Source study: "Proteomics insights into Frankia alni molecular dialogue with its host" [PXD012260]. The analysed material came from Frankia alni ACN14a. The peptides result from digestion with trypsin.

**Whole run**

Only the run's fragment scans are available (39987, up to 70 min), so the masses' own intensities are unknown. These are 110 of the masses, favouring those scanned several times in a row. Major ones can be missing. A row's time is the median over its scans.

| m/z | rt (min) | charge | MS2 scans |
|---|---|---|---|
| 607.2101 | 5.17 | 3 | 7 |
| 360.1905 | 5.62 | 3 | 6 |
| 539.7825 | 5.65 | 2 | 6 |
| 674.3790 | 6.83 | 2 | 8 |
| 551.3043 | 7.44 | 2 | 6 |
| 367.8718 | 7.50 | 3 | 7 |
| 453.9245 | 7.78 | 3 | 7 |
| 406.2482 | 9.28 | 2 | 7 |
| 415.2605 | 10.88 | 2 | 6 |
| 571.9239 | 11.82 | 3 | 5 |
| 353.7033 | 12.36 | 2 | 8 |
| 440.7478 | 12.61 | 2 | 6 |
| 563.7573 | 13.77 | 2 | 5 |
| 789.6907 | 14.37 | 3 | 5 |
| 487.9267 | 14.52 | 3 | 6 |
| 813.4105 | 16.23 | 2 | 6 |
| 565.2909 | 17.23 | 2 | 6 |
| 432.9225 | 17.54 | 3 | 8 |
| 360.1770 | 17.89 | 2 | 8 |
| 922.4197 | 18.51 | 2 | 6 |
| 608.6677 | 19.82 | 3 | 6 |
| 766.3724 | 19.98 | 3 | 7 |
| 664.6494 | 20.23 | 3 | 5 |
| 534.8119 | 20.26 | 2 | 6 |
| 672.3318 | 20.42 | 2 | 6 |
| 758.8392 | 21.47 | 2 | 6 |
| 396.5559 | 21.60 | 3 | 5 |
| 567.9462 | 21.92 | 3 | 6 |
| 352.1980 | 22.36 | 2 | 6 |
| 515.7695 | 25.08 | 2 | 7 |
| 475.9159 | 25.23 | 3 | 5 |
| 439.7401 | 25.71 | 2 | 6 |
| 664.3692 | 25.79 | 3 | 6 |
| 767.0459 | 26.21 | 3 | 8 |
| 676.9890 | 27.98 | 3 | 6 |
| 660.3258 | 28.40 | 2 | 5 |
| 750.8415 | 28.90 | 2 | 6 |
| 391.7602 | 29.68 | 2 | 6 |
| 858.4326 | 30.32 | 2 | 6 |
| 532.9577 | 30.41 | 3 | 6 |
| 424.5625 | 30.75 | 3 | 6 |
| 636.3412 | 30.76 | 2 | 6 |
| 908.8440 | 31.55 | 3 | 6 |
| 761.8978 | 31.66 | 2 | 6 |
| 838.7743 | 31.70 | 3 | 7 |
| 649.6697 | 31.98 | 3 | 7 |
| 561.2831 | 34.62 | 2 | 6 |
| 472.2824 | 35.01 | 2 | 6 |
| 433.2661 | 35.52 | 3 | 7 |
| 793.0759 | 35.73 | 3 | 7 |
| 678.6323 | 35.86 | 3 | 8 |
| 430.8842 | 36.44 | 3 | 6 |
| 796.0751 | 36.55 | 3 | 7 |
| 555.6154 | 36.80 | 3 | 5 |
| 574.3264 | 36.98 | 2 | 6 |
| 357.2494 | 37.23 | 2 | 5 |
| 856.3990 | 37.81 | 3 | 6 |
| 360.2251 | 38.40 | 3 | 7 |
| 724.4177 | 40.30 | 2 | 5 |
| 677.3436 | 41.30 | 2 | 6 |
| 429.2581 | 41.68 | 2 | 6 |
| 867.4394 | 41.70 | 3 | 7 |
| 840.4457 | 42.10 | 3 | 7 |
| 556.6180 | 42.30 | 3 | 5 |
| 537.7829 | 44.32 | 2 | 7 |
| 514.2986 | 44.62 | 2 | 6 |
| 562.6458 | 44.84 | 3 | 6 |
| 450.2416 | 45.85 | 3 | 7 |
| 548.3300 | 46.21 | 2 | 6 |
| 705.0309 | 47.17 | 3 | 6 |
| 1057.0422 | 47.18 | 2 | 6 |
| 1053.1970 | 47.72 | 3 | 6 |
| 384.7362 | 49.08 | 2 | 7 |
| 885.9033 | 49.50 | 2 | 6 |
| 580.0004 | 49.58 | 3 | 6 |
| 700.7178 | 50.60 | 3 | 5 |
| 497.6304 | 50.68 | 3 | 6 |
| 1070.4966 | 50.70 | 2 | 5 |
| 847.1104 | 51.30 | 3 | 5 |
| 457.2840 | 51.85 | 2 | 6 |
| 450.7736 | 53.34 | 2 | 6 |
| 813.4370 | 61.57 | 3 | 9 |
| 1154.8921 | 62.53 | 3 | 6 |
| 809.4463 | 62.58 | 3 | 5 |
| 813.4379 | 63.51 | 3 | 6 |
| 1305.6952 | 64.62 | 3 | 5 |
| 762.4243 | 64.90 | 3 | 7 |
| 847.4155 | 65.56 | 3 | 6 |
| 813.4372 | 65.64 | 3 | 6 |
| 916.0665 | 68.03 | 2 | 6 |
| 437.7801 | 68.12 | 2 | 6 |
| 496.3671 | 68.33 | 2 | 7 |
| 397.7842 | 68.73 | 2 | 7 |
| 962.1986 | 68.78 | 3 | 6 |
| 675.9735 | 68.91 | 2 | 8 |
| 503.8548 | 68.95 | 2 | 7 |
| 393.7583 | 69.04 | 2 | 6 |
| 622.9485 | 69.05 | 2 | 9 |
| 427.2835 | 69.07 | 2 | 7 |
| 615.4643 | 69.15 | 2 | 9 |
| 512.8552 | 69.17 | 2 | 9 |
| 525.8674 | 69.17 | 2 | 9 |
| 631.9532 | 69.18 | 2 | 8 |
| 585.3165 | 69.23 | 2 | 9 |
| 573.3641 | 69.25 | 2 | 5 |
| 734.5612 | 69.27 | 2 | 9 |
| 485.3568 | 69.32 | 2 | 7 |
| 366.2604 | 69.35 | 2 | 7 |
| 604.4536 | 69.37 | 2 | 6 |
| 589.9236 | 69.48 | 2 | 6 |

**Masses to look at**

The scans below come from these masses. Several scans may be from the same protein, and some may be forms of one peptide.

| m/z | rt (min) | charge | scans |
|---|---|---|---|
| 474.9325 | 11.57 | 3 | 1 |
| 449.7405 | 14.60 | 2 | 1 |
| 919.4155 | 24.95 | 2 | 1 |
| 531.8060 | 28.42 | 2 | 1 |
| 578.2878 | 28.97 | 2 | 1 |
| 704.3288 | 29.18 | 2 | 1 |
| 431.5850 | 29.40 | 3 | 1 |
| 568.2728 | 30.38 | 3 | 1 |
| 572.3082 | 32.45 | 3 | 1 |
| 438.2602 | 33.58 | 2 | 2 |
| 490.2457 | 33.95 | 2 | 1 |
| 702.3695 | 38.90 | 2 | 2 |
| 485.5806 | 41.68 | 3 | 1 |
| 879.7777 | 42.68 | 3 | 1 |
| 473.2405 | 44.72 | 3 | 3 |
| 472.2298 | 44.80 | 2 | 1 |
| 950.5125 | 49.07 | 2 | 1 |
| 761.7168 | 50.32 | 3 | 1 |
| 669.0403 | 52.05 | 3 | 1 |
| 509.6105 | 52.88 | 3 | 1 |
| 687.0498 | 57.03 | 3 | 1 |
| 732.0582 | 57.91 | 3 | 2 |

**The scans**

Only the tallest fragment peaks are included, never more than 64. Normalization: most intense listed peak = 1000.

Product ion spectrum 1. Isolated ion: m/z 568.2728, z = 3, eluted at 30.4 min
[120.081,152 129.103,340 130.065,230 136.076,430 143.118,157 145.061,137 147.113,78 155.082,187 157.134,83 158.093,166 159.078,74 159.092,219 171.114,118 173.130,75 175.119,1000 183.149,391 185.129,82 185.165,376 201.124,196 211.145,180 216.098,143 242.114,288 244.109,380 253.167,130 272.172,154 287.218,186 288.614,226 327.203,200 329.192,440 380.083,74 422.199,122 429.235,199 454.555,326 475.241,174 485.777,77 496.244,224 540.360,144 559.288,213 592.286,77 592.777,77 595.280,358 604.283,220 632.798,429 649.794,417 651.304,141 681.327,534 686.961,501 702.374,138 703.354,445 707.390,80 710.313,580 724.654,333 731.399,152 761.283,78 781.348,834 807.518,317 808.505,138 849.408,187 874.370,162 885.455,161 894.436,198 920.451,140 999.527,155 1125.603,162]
Labelled peaks: none made
Peptide: no confident match

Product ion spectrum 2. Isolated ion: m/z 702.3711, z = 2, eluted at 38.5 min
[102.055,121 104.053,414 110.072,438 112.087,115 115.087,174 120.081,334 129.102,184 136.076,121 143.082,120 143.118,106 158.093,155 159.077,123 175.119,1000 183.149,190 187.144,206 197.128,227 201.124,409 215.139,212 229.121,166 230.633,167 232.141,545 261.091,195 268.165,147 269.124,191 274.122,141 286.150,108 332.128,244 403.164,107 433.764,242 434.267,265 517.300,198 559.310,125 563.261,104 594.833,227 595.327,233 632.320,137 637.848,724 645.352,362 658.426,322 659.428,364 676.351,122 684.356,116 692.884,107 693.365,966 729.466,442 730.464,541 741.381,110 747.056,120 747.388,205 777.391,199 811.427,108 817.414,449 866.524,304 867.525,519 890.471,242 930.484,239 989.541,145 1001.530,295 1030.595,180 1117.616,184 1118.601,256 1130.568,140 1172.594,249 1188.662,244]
Labelled peaks: y1 +R = 175.119, y2 +G = 232.141, y5 +MAE = 563.261, y6 +L = 676.351, y7 +T = 777.391, y8 +L = 890.471, y9 +V = 989.541, y10 +E = 1118.601, y11(2+) +R = 637.848, b2 +ER = 286.150, b10 = 1172.594, y1-17 = 158.093, b2-17 = 269.124, a1 = 102.055, parent-18(2+) = 693.365, internal MAE = 332.128, imm. M = 104.053, imm. R-17 = 112.087
Peptide: EREVLTLMAEGR
Reliability: 0.99
Competing matches: none
Protein: Two-component system response regulator (FRAAL0089, Q0RUG9)
Probably co-isolated: AAMEALNADLQEK, 2+, precursor 702.35. Ions: b2 = 143.082, b3 = 274.122, b4 = 403.164, y4 = 517.300, y8 = 930.484, y9 = 1001.530, y10 = 1130.568

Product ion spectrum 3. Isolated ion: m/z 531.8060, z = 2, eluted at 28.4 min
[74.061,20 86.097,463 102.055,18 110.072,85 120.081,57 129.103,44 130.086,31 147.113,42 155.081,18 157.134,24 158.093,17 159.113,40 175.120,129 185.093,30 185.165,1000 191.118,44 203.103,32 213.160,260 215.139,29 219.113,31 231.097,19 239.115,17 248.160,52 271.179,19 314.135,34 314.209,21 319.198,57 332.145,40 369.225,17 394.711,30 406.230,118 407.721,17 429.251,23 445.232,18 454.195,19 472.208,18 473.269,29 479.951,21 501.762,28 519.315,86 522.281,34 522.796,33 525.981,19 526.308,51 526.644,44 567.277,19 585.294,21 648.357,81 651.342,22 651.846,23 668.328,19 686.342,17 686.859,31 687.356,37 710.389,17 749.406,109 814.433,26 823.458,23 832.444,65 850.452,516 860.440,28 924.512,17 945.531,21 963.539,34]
Labelled peaks: y1 +K = 147.113, y2 +T = 248.160, y3 +A = 319.198, y4 +S = 406.230, y5 +L = 519.315, y6 +E = 648.357, y7 +T = 749.406, y8 +T = 850.452, y9 +I = 963.539, b2 +VI = 213.160, b3 +T = 314.209, y1-18 = 129.103, y1-17 = 130.086, y8-18 = 832.444, y9-18 = 945.531, y9-18(2+) = 473.269, a2 = 185.165, parent-18(2+) = 522.796, internal TT-18 = 185.093, internal TT = 203.103, internal IT = 215.139, internal TE = 231.097, internal TTE-18 = 314.135, internal TTE = 332.145, internal ITTE = 445.232, imm. T = 74.061, imm. L/I = 86.097, imm. E = 102.055
Peptide: VITTELSATK
Reliability: 0.99
Competing matches: none
Protein: O-methyltransferase (FRAAL5598, Q0RE80)

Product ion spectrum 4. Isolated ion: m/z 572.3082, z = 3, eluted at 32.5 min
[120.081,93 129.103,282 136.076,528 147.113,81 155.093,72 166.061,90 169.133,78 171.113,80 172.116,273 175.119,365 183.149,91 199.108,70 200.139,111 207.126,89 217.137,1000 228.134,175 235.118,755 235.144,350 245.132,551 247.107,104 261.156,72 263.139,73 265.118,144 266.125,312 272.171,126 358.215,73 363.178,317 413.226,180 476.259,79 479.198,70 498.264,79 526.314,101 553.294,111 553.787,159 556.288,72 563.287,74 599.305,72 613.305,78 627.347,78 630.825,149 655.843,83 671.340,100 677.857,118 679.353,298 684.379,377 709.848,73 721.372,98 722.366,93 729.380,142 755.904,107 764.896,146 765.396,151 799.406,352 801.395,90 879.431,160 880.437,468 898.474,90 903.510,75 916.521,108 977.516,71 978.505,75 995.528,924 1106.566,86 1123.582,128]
Labelled peaks: y1 +R = 175.119, y3 +TH = 413.226, y4 +L = 526.314, y6 +GT = 684.379, y7 +D = 799.406, y8 +V = 898.474, y9 +P = 995.528, y9(2+) = 498.264, y10 +Q = 1123.582, y11(2+) +H = 630.825, y12(2+) +P = 679.353, b2 +ML = 245.132, b3 +L = 358.215, y9-18 = 977.516, y9-17 = 978.505, y10-17 = 1106.566, y10-18(2+) = 553.294, y10-17(2+) = 553.787, a2 = 217.137, internal PH-28 = 207.126, internal PH = 235.118, internal HQ = 266.125, internal PHQ = 363.178, internal LPHQ = 476.259
Peptide: MLLPHQPVDGTLTHR
Reliability: 0.99
Competing matches: none
Protein: Uncharacterized protein (FRAAL4978, Q0RFX0)

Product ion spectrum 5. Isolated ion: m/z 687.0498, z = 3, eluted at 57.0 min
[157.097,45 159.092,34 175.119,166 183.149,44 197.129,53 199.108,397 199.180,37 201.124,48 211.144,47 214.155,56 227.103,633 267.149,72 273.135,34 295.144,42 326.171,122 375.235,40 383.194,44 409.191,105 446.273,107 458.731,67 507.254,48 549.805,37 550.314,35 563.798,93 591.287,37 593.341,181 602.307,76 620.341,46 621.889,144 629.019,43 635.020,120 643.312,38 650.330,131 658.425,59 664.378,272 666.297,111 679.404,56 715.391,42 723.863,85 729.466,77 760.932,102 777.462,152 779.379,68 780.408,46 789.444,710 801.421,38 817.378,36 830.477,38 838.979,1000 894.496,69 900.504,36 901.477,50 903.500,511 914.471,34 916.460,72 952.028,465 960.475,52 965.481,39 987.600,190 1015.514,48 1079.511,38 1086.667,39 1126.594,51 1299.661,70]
Labelled peaks: y1 +R = 175.119, y3 +SL = 375.235, y4 +A = 446.273, y5 +F = 593.341, y6 +A = 664.378, y7 +L = 777.462, y9 +PL = 987.600, y10 +V = 1086.667, y11(2+) +R = 621.889, y12(2+) +D = 679.404, y13(2+) +Y = 760.932, y14(2+) +G = 789.444, y15(2+) +V = 838.979, y16(2+) +E = 903.500, y17(2+) +P = 952.028, y17(3+) = 635.020, b2 +GV = 157.097, b4 +PE = 383.194, b8 = 817.378, y16-18(2+) = 894.496, internal PL-28 = 183.149, internal VP = 197.129, internal PE-28 = 199.108, internal SL = 201.124, internal PL = 211.144, internal PE = 227.103, internal VPE = 326.171
Peptide: GVPEVGYDRVPLLAFASLR
Reliability: 0.99
Competing matches: none
Protein: Esterase/lipase (FRAAL5088, Q0RFL4)

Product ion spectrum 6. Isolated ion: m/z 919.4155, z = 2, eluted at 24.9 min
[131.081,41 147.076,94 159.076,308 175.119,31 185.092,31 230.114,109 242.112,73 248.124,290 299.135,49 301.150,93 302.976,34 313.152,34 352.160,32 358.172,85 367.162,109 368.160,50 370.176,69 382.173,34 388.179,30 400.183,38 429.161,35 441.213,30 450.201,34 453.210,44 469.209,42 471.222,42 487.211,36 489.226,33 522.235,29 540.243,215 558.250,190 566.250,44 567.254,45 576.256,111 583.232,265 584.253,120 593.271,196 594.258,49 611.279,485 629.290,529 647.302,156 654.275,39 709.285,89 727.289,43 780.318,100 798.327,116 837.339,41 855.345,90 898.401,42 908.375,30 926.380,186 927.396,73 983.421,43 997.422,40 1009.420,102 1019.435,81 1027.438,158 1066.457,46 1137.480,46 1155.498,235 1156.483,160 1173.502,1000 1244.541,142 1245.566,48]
Labelled peaks: none made
Peptide: none found

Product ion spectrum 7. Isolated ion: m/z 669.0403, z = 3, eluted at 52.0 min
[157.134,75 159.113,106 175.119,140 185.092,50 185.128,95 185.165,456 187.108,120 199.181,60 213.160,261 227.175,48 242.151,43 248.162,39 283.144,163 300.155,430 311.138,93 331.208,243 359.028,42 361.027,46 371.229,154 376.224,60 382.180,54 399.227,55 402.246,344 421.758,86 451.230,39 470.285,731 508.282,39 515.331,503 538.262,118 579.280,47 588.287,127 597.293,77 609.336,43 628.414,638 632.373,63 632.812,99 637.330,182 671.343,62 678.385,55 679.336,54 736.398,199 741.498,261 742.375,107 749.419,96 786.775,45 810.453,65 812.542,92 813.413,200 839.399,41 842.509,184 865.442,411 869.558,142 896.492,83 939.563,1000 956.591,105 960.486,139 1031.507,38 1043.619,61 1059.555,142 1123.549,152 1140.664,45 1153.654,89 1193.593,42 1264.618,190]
Labelled peaks: y1 +R = 175.119, y3 +GV = 331.208, y4 +A = 402.246, y5 +L = 515.331, y6 +L = 628.414, y7 +I = 741.498, y8 +A = 812.542, y9 +G = 869.558, y10 +S = 956.591, y11 +S = 1043.619, y12 +P = 1140.664, b2 +SV = 187.108, b5 +VDH = 538.262, b6 +V = 637.330, b7 +V = 736.398, b8 +E = 865.442, b12(2+) = 597.293, b13 +A = 1264.618, b13(2+) = 632.812, y10-17 = 939.563, y10-17(2+) = 470.285, b10-18 = 1031.507, b12-18(2+) = 588.287, a2 = 159.113, a6 = 609.336, internal AI-28 = 157.134, internal PS = 185.092, internal AI = 185.128, internal IL-28 = 199.181, internal IL = 227.175, internal GAI = 242.151, internal VVDH = 451.230
Peptide: SVVDHVVEPSSGAILLAGVR
Reliability: 0.99
Competing matches: none
Protein: Esterase/lipase (FRAAL5088, Q0RFL4)
Probably co-isolated: VIYFAAYM[+15.9949]ITK, 2+, precursor 668.36. Ions: b2 = 213.160, y2 = 248.162, b3 = 376.224, y4 = 508.282, y5 = 671.343, y6 = 742.375, y7 = 813.413, y8 = 960.486, y9 = 1123.549

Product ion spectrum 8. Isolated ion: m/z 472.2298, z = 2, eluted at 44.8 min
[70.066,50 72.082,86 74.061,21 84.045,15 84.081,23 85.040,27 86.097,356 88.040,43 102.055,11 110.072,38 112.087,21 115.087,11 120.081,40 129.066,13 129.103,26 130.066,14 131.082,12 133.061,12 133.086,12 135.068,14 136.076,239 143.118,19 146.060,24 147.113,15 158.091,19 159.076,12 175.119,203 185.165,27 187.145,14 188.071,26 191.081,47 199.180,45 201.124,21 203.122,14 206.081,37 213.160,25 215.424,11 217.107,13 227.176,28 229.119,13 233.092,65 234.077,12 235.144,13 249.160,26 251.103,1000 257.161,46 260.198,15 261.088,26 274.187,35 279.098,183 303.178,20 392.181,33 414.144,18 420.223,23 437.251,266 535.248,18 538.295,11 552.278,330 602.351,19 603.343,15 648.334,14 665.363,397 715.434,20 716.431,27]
Labelled peaks: y1 +R = 175.119, y2 +V = 274.187, y3 +Y = 437.251, y4 +D = 552.278, y5 +L = 665.363, b2 +DY = 279.098, b3 +L = 392.181, y1-17 = 158.091, y2-17 = 257.161, y3-17 = 420.223, y4-17 = 535.248, y5-17 = 648.334, b2-18 = 261.088, a1 = 88.040, a2 = 251.103, internal LD-28 = 201.124, internal LD = 229.119, imm. V = 72.082, imm. L/I = 86.097, imm. R-17 = 112.087, imm. Y = 136.076
Peptide: DYLDYVR
Reliability: 0.99
Competing matches: none
Protein: O-methyltransferase (FRAAL5598, Q0RE80)

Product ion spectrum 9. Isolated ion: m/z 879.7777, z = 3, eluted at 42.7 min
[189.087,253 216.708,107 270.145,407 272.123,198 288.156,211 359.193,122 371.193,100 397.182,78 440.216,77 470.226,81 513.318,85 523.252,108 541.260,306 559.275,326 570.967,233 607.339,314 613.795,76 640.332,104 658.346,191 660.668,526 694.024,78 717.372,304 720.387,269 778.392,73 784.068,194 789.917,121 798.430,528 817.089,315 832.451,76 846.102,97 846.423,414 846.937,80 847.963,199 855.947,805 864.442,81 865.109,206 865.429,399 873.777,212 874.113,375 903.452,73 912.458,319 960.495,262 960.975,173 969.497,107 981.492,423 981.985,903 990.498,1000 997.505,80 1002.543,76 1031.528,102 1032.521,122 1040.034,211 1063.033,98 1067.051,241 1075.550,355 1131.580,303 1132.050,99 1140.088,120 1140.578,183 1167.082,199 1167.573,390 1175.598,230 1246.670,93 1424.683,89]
Labelled peaks: y5 = 513.318, y10(2+) = 607.339, y12(2+) +PE = 720.387, y13(2+) +R = 798.430, y14(2+) +D = 855.947, y17(2+) +PGD = 990.498, y18(2+) +V = 1040.034, y19(2+) +A = 1075.550, y20(2+) +E = 1140.088, y21(2+) +A = 1175.598, y21(3+) = 784.068, y22(3+) +V = 817.089, y23(3+) +S = 846.102, b2 +TS = 189.087, b3 +V = 288.156, b4 +A = 359.193, b6 +EA = 559.275, b7 +V = 658.346, b14 = 1424.683, y13-17(2+) = 789.917, y14-18(2+) = 846.937, y17-18(2+) = 981.492, y17-17(2+) = 981.985, y18-17(2+) = 1031.528, y19-17(2+) = 1067.051, y20-17(2+) = 1131.580, y21-17(2+) = 1167.082, b3-18 = 270.145, b5-18 = 470.226, b6-18 = 541.260, b7-18 = 640.332, parent-18(3+) = 873.777, parent-17(3+) = 874.113, internal AEA = 272.123, internal VAEA = 371.193
Peptide: TSVAEAVPGDDRPEWVMQRPLAGR
Reliability: 0.90
Competing matches: none
Protein: Acetyltransferase (FRAAL3689, Q0RJI0)

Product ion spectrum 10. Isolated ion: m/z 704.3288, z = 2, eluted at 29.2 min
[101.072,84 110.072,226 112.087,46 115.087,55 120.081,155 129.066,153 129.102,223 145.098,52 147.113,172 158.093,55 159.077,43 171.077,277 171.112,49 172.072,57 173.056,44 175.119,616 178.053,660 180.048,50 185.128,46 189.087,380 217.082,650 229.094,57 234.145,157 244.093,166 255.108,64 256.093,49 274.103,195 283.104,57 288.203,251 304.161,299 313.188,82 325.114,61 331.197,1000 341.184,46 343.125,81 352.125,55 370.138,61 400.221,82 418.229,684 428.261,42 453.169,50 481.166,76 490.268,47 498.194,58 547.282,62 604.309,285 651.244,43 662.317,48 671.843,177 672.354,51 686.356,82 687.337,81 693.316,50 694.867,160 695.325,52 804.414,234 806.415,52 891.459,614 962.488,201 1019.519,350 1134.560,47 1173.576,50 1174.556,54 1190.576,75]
Labelled peaks: y1 +K = 147.113, y2 +S = 234.145, y3 +P = 331.197, y4 +S = 418.229, y5 +W = 604.309, y7 +VT = 804.414, y8 +S = 891.459, y9 +A = 962.488, y10 +G = 1019.519, y12 +GN = 1190.576, b2 +TD = 217.082, b3 +G = 274.103, y1-18 = 129.102, y3-18 = 313.188, y4-18 = 400.221, y6-18 = 687.337, b3-18 = 256.093, b4-18 = 370.138, b6-18 = 498.194, a2 = 189.087, parent-17(2+) = 695.325, internal GA-28 = 101.072, internal GA = 129.066, internal AS = 159.077, internal GN = 172.072, internal DG = 173.056, internal GNG = 229.094
Peptide: TDGNGASVTWSPSK with an M+1 precursor
Reliability: 0.98
Competing matches: none
Protein: Uncharacterized protein (FRAAL4978, Q0RFX0)

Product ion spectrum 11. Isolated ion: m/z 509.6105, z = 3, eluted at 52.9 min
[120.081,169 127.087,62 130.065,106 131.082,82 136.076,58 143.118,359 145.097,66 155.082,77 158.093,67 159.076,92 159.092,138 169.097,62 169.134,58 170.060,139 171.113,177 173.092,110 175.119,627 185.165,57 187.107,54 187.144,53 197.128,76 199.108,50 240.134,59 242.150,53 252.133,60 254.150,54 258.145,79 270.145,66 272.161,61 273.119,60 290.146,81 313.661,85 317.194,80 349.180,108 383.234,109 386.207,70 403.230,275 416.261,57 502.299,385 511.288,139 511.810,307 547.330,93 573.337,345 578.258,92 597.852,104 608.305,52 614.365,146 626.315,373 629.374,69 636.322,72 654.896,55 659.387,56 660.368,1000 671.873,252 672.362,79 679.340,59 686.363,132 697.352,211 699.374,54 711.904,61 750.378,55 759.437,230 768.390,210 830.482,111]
Labelled peaks: y1 +R = 175.119, y2 +D = 290.146, y3 +L = 403.230, y4 +V = 502.299, y5 +A = 573.337, y6 +S = 660.368, y7 +V = 759.437, b2 +PT = 199.108, b3 +A = 270.145, b4 +L = 383.234, b5 +Q = 511.288, b6 +D = 626.315, b7 +A = 697.352, b8 +A = 768.390, y1-17 = 158.093, y2-17 = 273.119, y3-17 = 386.207, b3-18 = 252.133, b6-18 = 608.305, b7-18 = 679.340, b8-18 = 750.378, a2 = 171.113, a3 = 242.150, internal SA-28 = 131.082, internal TA-28 = 145.097, internal TA-18 = 155.082, internal SA = 159.076, internal VS-18 = 169.097, internal TA = 173.092, internal VS = 187.107, internal AVS-18 = 240.134, internal AVS = 258.145
Peptide: PTALQDAAVSAVLDR
Reliability: 0.99
Competing matches: none
Protein: O-methyltransferase (FRAAL5598, Q0RE80)

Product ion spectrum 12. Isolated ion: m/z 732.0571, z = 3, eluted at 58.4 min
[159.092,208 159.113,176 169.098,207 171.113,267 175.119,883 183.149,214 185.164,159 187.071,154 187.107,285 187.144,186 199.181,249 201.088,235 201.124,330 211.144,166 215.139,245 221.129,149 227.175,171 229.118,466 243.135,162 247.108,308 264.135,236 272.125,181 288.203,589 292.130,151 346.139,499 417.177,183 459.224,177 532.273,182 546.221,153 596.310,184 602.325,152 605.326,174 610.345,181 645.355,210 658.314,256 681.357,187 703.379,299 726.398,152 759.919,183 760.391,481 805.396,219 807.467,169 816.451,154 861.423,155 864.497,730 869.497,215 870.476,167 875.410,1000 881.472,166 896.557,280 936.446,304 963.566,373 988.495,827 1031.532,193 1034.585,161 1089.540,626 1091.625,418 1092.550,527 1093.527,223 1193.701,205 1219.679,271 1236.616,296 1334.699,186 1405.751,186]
Labelled peaks: y1 +R = 175.119, y6 = 807.467, y7 +G = 864.497, y8 +V = 963.566, y10 +GA = 1091.625, y12 +GA = 1219.679, y12(2+) = 610.345, y13 +D = 1334.699, y14 +A = 1405.751, y14(2+) = 703.379, y15(2+) +L = 759.919, y16(2+) +L = 816.451, b2 +QY = 292.130, b3-17 = 346.139, b4-17 = 417.177, b5-17 = 546.221, b6-18 = 658.314, a2 = 264.135, internal AAE = 272.125
Peptide: QYAAELLADGAGAVGYLLKDR
Reliability: 0.99
Competing matches: none
Protein: Two-component system response regulator (FRAAL0089, Q0RUG9)
Probably co-isolated: LDFTLDDIEDLR, 2+, precursor 732.87. Ions: b2 = 229.118, y2 = 288.203, y4 = 532.273, y5 = 645.355, y7 = 875.410, y8 = 988.495, y9 = 1089.540, y10 = 1236.616

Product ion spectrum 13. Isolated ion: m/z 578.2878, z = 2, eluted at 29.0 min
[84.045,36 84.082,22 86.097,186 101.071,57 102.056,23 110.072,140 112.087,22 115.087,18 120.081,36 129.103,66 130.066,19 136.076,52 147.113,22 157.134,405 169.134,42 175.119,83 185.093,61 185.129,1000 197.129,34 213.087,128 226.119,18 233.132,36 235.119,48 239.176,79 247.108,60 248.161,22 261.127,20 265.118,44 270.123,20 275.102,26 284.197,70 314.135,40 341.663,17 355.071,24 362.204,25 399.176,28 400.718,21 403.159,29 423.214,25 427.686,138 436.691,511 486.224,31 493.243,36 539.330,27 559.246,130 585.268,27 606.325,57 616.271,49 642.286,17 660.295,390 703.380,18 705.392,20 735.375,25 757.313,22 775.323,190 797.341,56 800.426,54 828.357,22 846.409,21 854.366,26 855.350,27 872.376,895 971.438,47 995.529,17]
Labelled peaks: y5 = 559.246, y6 +T = 660.295, y7 +D = 775.323, y8 +P = 872.376, y8(2+) = 436.691, y9 +V = 971.438, y9(2+) = 486.224, b2 +AL = 185.129, b3 +V = 284.197, y6-18 = 642.286, y7-18 = 757.313, y8-18 = 854.366, y8-17 = 855.350, y8-18(2+) = 427.686, a2 = 157.134, internal VP-28 = 169.134, internal PD-28 = 185.093, internal VP = 197.129, internal PD = 213.087, internal PDT = 314.135, imm. L/I = 86.097, imm. R-17 = 112.087
Peptide: ALVPDTPRDDG
Reliability: 0.99
Competing matches: none
Protein: Esterase/lipase (FRAAL5088, Q0RFL4)

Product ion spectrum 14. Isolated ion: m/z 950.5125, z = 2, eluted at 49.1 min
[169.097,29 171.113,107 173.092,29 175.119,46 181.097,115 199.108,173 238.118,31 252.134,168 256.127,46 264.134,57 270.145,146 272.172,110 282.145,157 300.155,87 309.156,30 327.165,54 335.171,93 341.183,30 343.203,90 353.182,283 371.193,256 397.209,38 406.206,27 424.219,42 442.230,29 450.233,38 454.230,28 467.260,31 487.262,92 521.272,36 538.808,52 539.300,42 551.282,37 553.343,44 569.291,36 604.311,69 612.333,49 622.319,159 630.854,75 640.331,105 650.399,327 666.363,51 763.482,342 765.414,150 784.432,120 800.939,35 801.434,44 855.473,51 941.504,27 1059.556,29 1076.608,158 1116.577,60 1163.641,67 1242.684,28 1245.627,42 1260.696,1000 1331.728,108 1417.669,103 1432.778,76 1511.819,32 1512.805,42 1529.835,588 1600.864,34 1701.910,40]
Labelled peaks: y1 +R = 175.119, y2 +P = 272.172, y5 +PLA = 553.343, y6 +P = 650.399, y7 +L = 763.482, y10 +PTD = 1076.608, y10(2+) = 538.808, y11 +S = 1163.641, y12 +P = 1260.696, y12(2+) = 630.854, y13 +A = 1331.728, y13(2+) = 666.363, y14 +T = 1432.778, y15 +P = 1529.835, y15(2+) = 765.414, y16 +A = 1600.864, y16(2+) = 800.939, y17 +T = 1701.910, b2 +TP = 199.108, b3 +T = 300.155, b4 +A = 371.193, b6 +PT = 569.291, b7 +A = 640.331, y12-18 = 1242.684, y15-18 = 1511.819, y15-17 = 1512.805, b2-18 = 181.097, b3-18 = 282.145, b4-18 = 353.182, b5-18 = 450.233, b6-18 = 551.282, b7-18 = 622.319, a2 = 171.113, a7 = 612.333, parent-18(2+) = 941.504, internal AP = 169.097, internal TA = 173.092, internal APS-18 = 238.118, internal PTA-18 = 252.134, internal APS = 256.127, internal PTA = 270.145, internal APTA = 341.183, internal PTAPS = 454.230, y16(2+) 13C = 801.434
Peptide: TPTAPTAPSPTDLPPLAPR
Reliability: 0.99
Competing matches: none
Protein: Dihydropteroate synthase (folP, Q0RCV2)
Probably co-isolated: GLGTGVGDEGGFAPSLPTNR, 2+, precursor 951.47. Ions: y4 = 487.262, y7 = 784.432, y8 = 855.473, y10 = 1059.556, y11 = 1116.577, y12 = 1245.627, y14 = 1417.669

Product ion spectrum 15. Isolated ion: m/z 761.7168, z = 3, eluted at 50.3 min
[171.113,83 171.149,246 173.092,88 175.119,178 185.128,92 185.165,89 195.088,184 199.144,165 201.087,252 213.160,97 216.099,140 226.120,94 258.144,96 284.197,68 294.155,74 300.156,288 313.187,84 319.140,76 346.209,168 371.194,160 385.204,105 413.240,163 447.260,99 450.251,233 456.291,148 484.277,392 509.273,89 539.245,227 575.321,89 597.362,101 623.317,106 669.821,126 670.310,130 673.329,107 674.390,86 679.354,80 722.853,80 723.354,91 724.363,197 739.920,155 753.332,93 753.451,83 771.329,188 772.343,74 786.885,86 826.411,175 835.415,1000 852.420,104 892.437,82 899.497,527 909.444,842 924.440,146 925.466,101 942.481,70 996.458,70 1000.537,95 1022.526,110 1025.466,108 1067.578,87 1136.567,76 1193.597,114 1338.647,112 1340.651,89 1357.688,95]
Labelled peaks: none made
Peptide: not identified
Seems to contain ions of: VVNTSSPSGLFGNIGQTNYGAAK, 3+, precursor 761.38. Ions: b2 = 199.144, b3 = 313.187, y4 = 346.209, y5 = 509.273, y6 = 623.317, y7 = 724.363, y8 = 852.420, y9 = 909.444, y10 = 1022.526, y11 = 1136.567, y12 = 1193.597, y13 = 1340.651

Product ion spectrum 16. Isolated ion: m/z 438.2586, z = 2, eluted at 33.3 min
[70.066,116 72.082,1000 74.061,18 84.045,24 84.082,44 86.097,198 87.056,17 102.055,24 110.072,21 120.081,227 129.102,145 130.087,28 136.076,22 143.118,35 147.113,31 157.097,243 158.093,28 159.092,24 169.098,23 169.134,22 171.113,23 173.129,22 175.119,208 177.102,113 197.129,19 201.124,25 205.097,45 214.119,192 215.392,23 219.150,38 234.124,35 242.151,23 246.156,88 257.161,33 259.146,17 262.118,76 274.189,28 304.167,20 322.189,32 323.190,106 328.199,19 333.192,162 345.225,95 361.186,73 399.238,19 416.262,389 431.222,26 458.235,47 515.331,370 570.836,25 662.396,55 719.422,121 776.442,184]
Labelled peaks: y1 +R = 175.119, y2 +V = 274.189, y3 +A = 345.225, y4 +A = 416.262, y5 +V = 515.331, y6 +F = 662.396, y7 +G = 719.422, y8 +G = 776.442, b2 +VG = 157.097, b3 +G = 214.119, b4 +F = 361.186, y1-17 = 158.093, y2-17 = 257.161, y3-17 = 328.199, y4-17 = 399.238, y6-17(2+) = 323.190, a2 = 129.102, a4 = 333.192, internal VA-28 = 143.118, internal VA = 171.113, internal GF-28 = 177.102, internal GF = 205.097, internal VAA = 242.151, internal GGF = 262.118, internal GFV = 304.167, imm. V = 72.082, imm. F = 120.081
Peptide: VGGFVAAVR
Reliability: 0.99
Competing matches: none
Protein: Dihydropteroate synthase (folP, Q0RCV2)

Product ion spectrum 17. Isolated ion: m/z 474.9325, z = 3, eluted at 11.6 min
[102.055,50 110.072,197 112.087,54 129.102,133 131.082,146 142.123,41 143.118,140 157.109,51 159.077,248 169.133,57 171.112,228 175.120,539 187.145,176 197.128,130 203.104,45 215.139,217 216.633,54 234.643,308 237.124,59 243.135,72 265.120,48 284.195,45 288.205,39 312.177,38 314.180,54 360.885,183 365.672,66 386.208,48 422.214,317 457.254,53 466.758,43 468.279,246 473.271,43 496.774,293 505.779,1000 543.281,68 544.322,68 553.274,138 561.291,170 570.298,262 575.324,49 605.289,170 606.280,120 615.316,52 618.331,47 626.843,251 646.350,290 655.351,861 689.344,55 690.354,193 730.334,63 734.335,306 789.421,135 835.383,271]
Labelled peaks: y1 +R = 175.120, y3 +HR = 468.279, y3(2+) = 234.643, y7(2+) = 457.254, y8(2+) +P = 505.779, y9(2+) +E = 570.298, y10(2+) +L = 626.843, y11(2+) +G = 655.351, b2 +LG = 171.112, b3 +L = 284.195, y1-18 = 157.109, y8-18(2+) = 496.774, y9-18(2+) = 561.291, y10-17(2+) = 618.331, y11-18(2+) = 646.350, a2 = 143.118, internal TT = 203.104, internal LE-28 = 215.139, internal LE = 243.135, internal PTTKD = 543.281, imm. E = 102.055, imm. H = 110.072, imm. R-17 = 112.087
Peptide: LGLEPTTKDHRR
Reliability: 0.99
Competing matches: none
Protein: Two-component system response regulator (FRAAL0089, Q0RUG9)

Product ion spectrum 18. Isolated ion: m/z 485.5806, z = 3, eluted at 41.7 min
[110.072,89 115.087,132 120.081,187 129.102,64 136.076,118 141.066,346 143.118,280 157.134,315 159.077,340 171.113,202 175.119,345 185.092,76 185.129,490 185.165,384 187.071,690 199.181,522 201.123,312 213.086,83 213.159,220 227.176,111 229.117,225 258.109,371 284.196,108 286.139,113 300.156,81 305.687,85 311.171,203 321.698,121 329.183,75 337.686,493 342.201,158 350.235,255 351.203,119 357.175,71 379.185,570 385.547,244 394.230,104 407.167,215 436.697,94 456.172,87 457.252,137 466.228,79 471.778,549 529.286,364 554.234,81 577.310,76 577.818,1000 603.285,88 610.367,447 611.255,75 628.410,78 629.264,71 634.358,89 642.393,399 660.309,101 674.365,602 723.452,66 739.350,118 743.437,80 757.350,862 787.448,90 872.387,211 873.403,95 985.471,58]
Labelled peaks: y3 +FGK = 351.203, y4 +D = 466.228, y5 +H = 603.285, y6 +G = 660.309, y7 +P = 757.350, y7(2+) = 379.185, y8 +D = 872.387, y8(2+) = 436.697, y9 +I = 985.471, b2 +AD = 187.071, b3 +A = 258.109, b4 +V = 357.175, y1-18 = 129.102, y7-18 = 739.350, a2 = 159.077, a4 = 329.183, internal AVL = 284.196, internal DAV = 286.139, internal LID = 342.201, internal DPGH = 407.167, internal PGHDF = 554.234, internal PGHDFG = 611.255, imm. H = 110.072, imm. F = 120.081
Peptide: ADAVLIDPGHDFGK
Reliability: 0.99
Competing matches: none
Protein: Dihydropteroate synthase (folP, Q0RCV2)

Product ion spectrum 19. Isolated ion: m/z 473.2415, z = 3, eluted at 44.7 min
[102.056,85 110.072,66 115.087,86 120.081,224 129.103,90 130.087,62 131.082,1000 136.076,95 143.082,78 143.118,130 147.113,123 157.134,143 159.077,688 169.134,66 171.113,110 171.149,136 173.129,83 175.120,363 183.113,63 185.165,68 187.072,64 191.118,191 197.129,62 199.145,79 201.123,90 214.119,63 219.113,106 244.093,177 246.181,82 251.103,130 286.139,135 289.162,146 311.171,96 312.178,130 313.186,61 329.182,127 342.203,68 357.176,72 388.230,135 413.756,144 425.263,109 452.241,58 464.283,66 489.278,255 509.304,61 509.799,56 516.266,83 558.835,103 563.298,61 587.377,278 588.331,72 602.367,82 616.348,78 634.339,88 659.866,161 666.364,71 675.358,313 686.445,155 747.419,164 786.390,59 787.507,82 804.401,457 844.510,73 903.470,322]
Labelled peaks: none made
Peptide: unknown

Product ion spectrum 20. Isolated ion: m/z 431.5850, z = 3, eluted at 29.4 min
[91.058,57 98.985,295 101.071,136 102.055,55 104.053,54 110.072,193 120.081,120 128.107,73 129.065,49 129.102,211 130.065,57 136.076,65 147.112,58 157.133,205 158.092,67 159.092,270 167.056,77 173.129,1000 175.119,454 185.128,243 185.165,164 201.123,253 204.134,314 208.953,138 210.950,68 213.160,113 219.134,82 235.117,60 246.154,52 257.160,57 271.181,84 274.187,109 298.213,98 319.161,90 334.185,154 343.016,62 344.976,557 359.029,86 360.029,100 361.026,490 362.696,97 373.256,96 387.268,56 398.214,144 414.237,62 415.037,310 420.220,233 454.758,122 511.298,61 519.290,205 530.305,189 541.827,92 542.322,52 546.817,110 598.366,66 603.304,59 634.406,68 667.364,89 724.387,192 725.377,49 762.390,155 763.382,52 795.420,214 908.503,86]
Labelled peaks: y1 +R = 175.119, y2 +A = 246.154, y5 +GVQ = 530.305, y6 +H = 667.364, y6(2+) = 334.185, y7 +G = 724.387, y7(2+) = 362.696, y8 +A = 795.420, y8(2+) = 398.214, y9 +L = 908.503, y9(2+) = 454.758, y10(2+) +L = 511.298, y11(2+) +A = 546.817, b2 +TV = 201.123, y1-17 = 158.092, a2 = 173.129, internal ALL = 298.213, imm. Q = 101.071, imm. H = 110.072
Peptide: TVALLAGHGVQAR
Reliability: 0.99
Competing matches: none
Protein: MerR-family regulatory protein (FRAAL2272, Q0RNG7)

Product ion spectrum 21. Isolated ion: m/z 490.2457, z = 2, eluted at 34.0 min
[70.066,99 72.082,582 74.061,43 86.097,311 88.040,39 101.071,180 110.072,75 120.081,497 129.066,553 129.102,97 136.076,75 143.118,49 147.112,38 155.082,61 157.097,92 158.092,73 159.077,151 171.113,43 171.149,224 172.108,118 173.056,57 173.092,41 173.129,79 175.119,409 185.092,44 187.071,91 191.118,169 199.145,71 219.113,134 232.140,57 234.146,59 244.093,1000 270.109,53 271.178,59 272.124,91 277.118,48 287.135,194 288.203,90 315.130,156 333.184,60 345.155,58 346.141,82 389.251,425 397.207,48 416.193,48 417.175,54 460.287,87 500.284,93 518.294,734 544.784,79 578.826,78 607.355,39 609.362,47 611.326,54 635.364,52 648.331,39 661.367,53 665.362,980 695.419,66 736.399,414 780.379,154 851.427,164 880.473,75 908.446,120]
Labelled peaks: y1 +R = 175.119, y2 +L = 288.203, y3 +T = 389.251, y4 +E = 518.294, y5 +F = 665.362, y5(2+) = 333.184, y6 +A = 736.399, y7 +D = 851.427, y8 +G = 908.446, b2 +AG = 129.066, b3 +D = 244.093, b4 +A = 315.130, y1-17 = 158.092, y2-17 = 271.178, y4-18 = 500.284, y5-17 = 648.331, a2 = 101.071, a4 = 287.135, internal DA-28 = 159.077, internal GD = 173.056, internal DA = 187.071, internal AF-28 = 191.118, internal AF = 219.113, internal FE = 277.118, imm. T = 74.061, imm. L/I = 86.097, imm. D = 88.040, imm. F = 120.081
Peptide: AGDAFETLR
Reliability: 0.99
Competing matches: none
Protein: O-methyltransferase (FRAAL5598, Q0RE80)
Probably co-isolated: VGDVVLYSK, 2+, precursor 490.28. Ions: y1 = 147.112, b2 = 157.097, y2 = 234.146, b3 = 272.124, y3 = 397.207, y5 = 609.362, y8 = 880.473

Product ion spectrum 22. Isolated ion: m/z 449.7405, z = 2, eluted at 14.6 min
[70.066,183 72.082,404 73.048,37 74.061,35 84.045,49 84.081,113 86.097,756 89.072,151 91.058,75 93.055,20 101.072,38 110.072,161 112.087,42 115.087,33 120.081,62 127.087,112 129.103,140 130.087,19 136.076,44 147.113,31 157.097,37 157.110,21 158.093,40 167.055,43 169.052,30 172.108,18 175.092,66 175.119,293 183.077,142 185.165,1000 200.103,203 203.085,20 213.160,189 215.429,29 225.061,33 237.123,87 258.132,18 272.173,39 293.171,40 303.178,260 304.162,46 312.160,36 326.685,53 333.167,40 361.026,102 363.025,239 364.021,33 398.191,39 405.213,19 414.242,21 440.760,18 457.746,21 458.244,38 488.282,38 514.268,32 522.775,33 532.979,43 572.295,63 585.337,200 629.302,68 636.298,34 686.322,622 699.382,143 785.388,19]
Labelled peaks: y1 +R = 175.119, y3 +GA = 303.178, y5(2+) +PD = 258.132, y7 +GG = 629.302, y8 +G = 686.322, y9 +V = 785.388, b2 +LV = 213.160, y1-18 = 157.110, y1-17 = 158.093, a2 = 185.165, internal VG-28 = 129.103, internal VG = 157.097, imm. P = 70.066, imm. V = 72.082, imm. L/I = 86.097, imm. R-17 = 112.087
Peptide: LVGGGPDGAR
Reliability: 0.90
Competing matches: AQNPALER 0.05
Protein: Transmembrane protein (FRAAL6856, Q0RAR1)

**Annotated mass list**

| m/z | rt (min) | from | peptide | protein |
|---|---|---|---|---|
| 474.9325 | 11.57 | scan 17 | LGLEPTTKDHRR | Two-component system response regulator (Q0RUG9) |
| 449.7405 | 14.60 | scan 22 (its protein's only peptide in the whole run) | LVGGGPDGAR | Transmembrane protein (Q0RAR1) (rests on one peptide) |
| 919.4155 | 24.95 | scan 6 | unlabelled | - |
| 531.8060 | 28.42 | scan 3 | VITTELSATK | O-methyltransferase (Q0RE80) |
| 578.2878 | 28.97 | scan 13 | ALVPDTPRDDG | Esterase/lipase (Q0RFL4) |
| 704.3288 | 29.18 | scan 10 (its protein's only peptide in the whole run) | TDGNGASVTWSPSK with an M+1 precursor | Uncharacterized protein (Q0RFX0) (rests on one peptide) |
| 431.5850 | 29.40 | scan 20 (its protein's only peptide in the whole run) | TVALLAGHGVQAR | MerR-family regulatory protein (Q0RNG7) (rests on one peptide) |
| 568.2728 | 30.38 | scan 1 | unlabelled | - |
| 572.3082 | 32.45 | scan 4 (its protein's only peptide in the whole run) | MLLPHQPVDGTLTHR | Uncharacterized protein (Q0RFX0) (rests on one peptide) |
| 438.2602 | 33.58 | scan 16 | VGGFVAAVR | folP |
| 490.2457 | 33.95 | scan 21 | AGDAFETLR | O-methyltransferase (Q0RE80) |
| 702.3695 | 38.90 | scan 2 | EREVLTLMAEGR | Two-component system response regulator (Q0RUG9) |
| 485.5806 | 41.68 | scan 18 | ADAVLIDPGHDFGK | folP |
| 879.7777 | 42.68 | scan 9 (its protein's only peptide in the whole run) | TSVAEAVPGDDRPEWVMQRPLAGR | Acetyltransferase (Q0RJI0) (rests on one peptide) |
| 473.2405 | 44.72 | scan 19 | unlabelled | - |
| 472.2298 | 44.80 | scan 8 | DYLDYVR | O-methyltransferase (Q0RE80) |
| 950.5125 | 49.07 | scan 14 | TPTAPTAPSPTDLPPLAPR | folP |
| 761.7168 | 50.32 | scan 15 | unlabelled | - |
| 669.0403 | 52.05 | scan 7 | SVVDHVVEPSSGAILLAGVR | Esterase/lipase (Q0RFL4) |
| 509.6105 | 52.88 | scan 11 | PTALQDAAVSAVLDR | O-methyltransferase (Q0RE80) |
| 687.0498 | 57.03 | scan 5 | GVPEVGYDRVPLLAFASLR | Esterase/lipase (Q0RFL4) |
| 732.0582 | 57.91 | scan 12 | QYAAELLADGAGAVGYLLKDR | Two-component system response regulator (Q0RUG9) |

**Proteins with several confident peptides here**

- Scans 2, 12 and 17: 3 peptides of Two-component system response regulator (FRAAL0089, Q0RUG9). These scans cover residues 89-109, 155-166 and 193-204 of its 214 residues.
- Scans 3, 8, 11 and 21: 4 peptides of O-methyltransferase (FRAAL5598, Q0RE80). These scans cover residues 2-16, 106-115, 136-144 and 193-199 of its 222 residues.
- Scans 4 and 10: 2 peptides of Uncharacterized protein (FRAAL4978, Q0RFX0). These scans cover residues 1-15 and 229-242 of its 401 residues.
- Scans 5, 7 and 13: 3 peptides of Esterase/lipase (FRAAL5088, Q0RFL4). These scans cover residues 157-175, 197-216 and 255-265 of its 265 residues.
- Scans 14, 16 and 18: 3 peptides of Dihydropteroate synthase (folP, Q0RCV2). These scans cover residues 15-33, 111-119 and 214-227 of its 321 residues.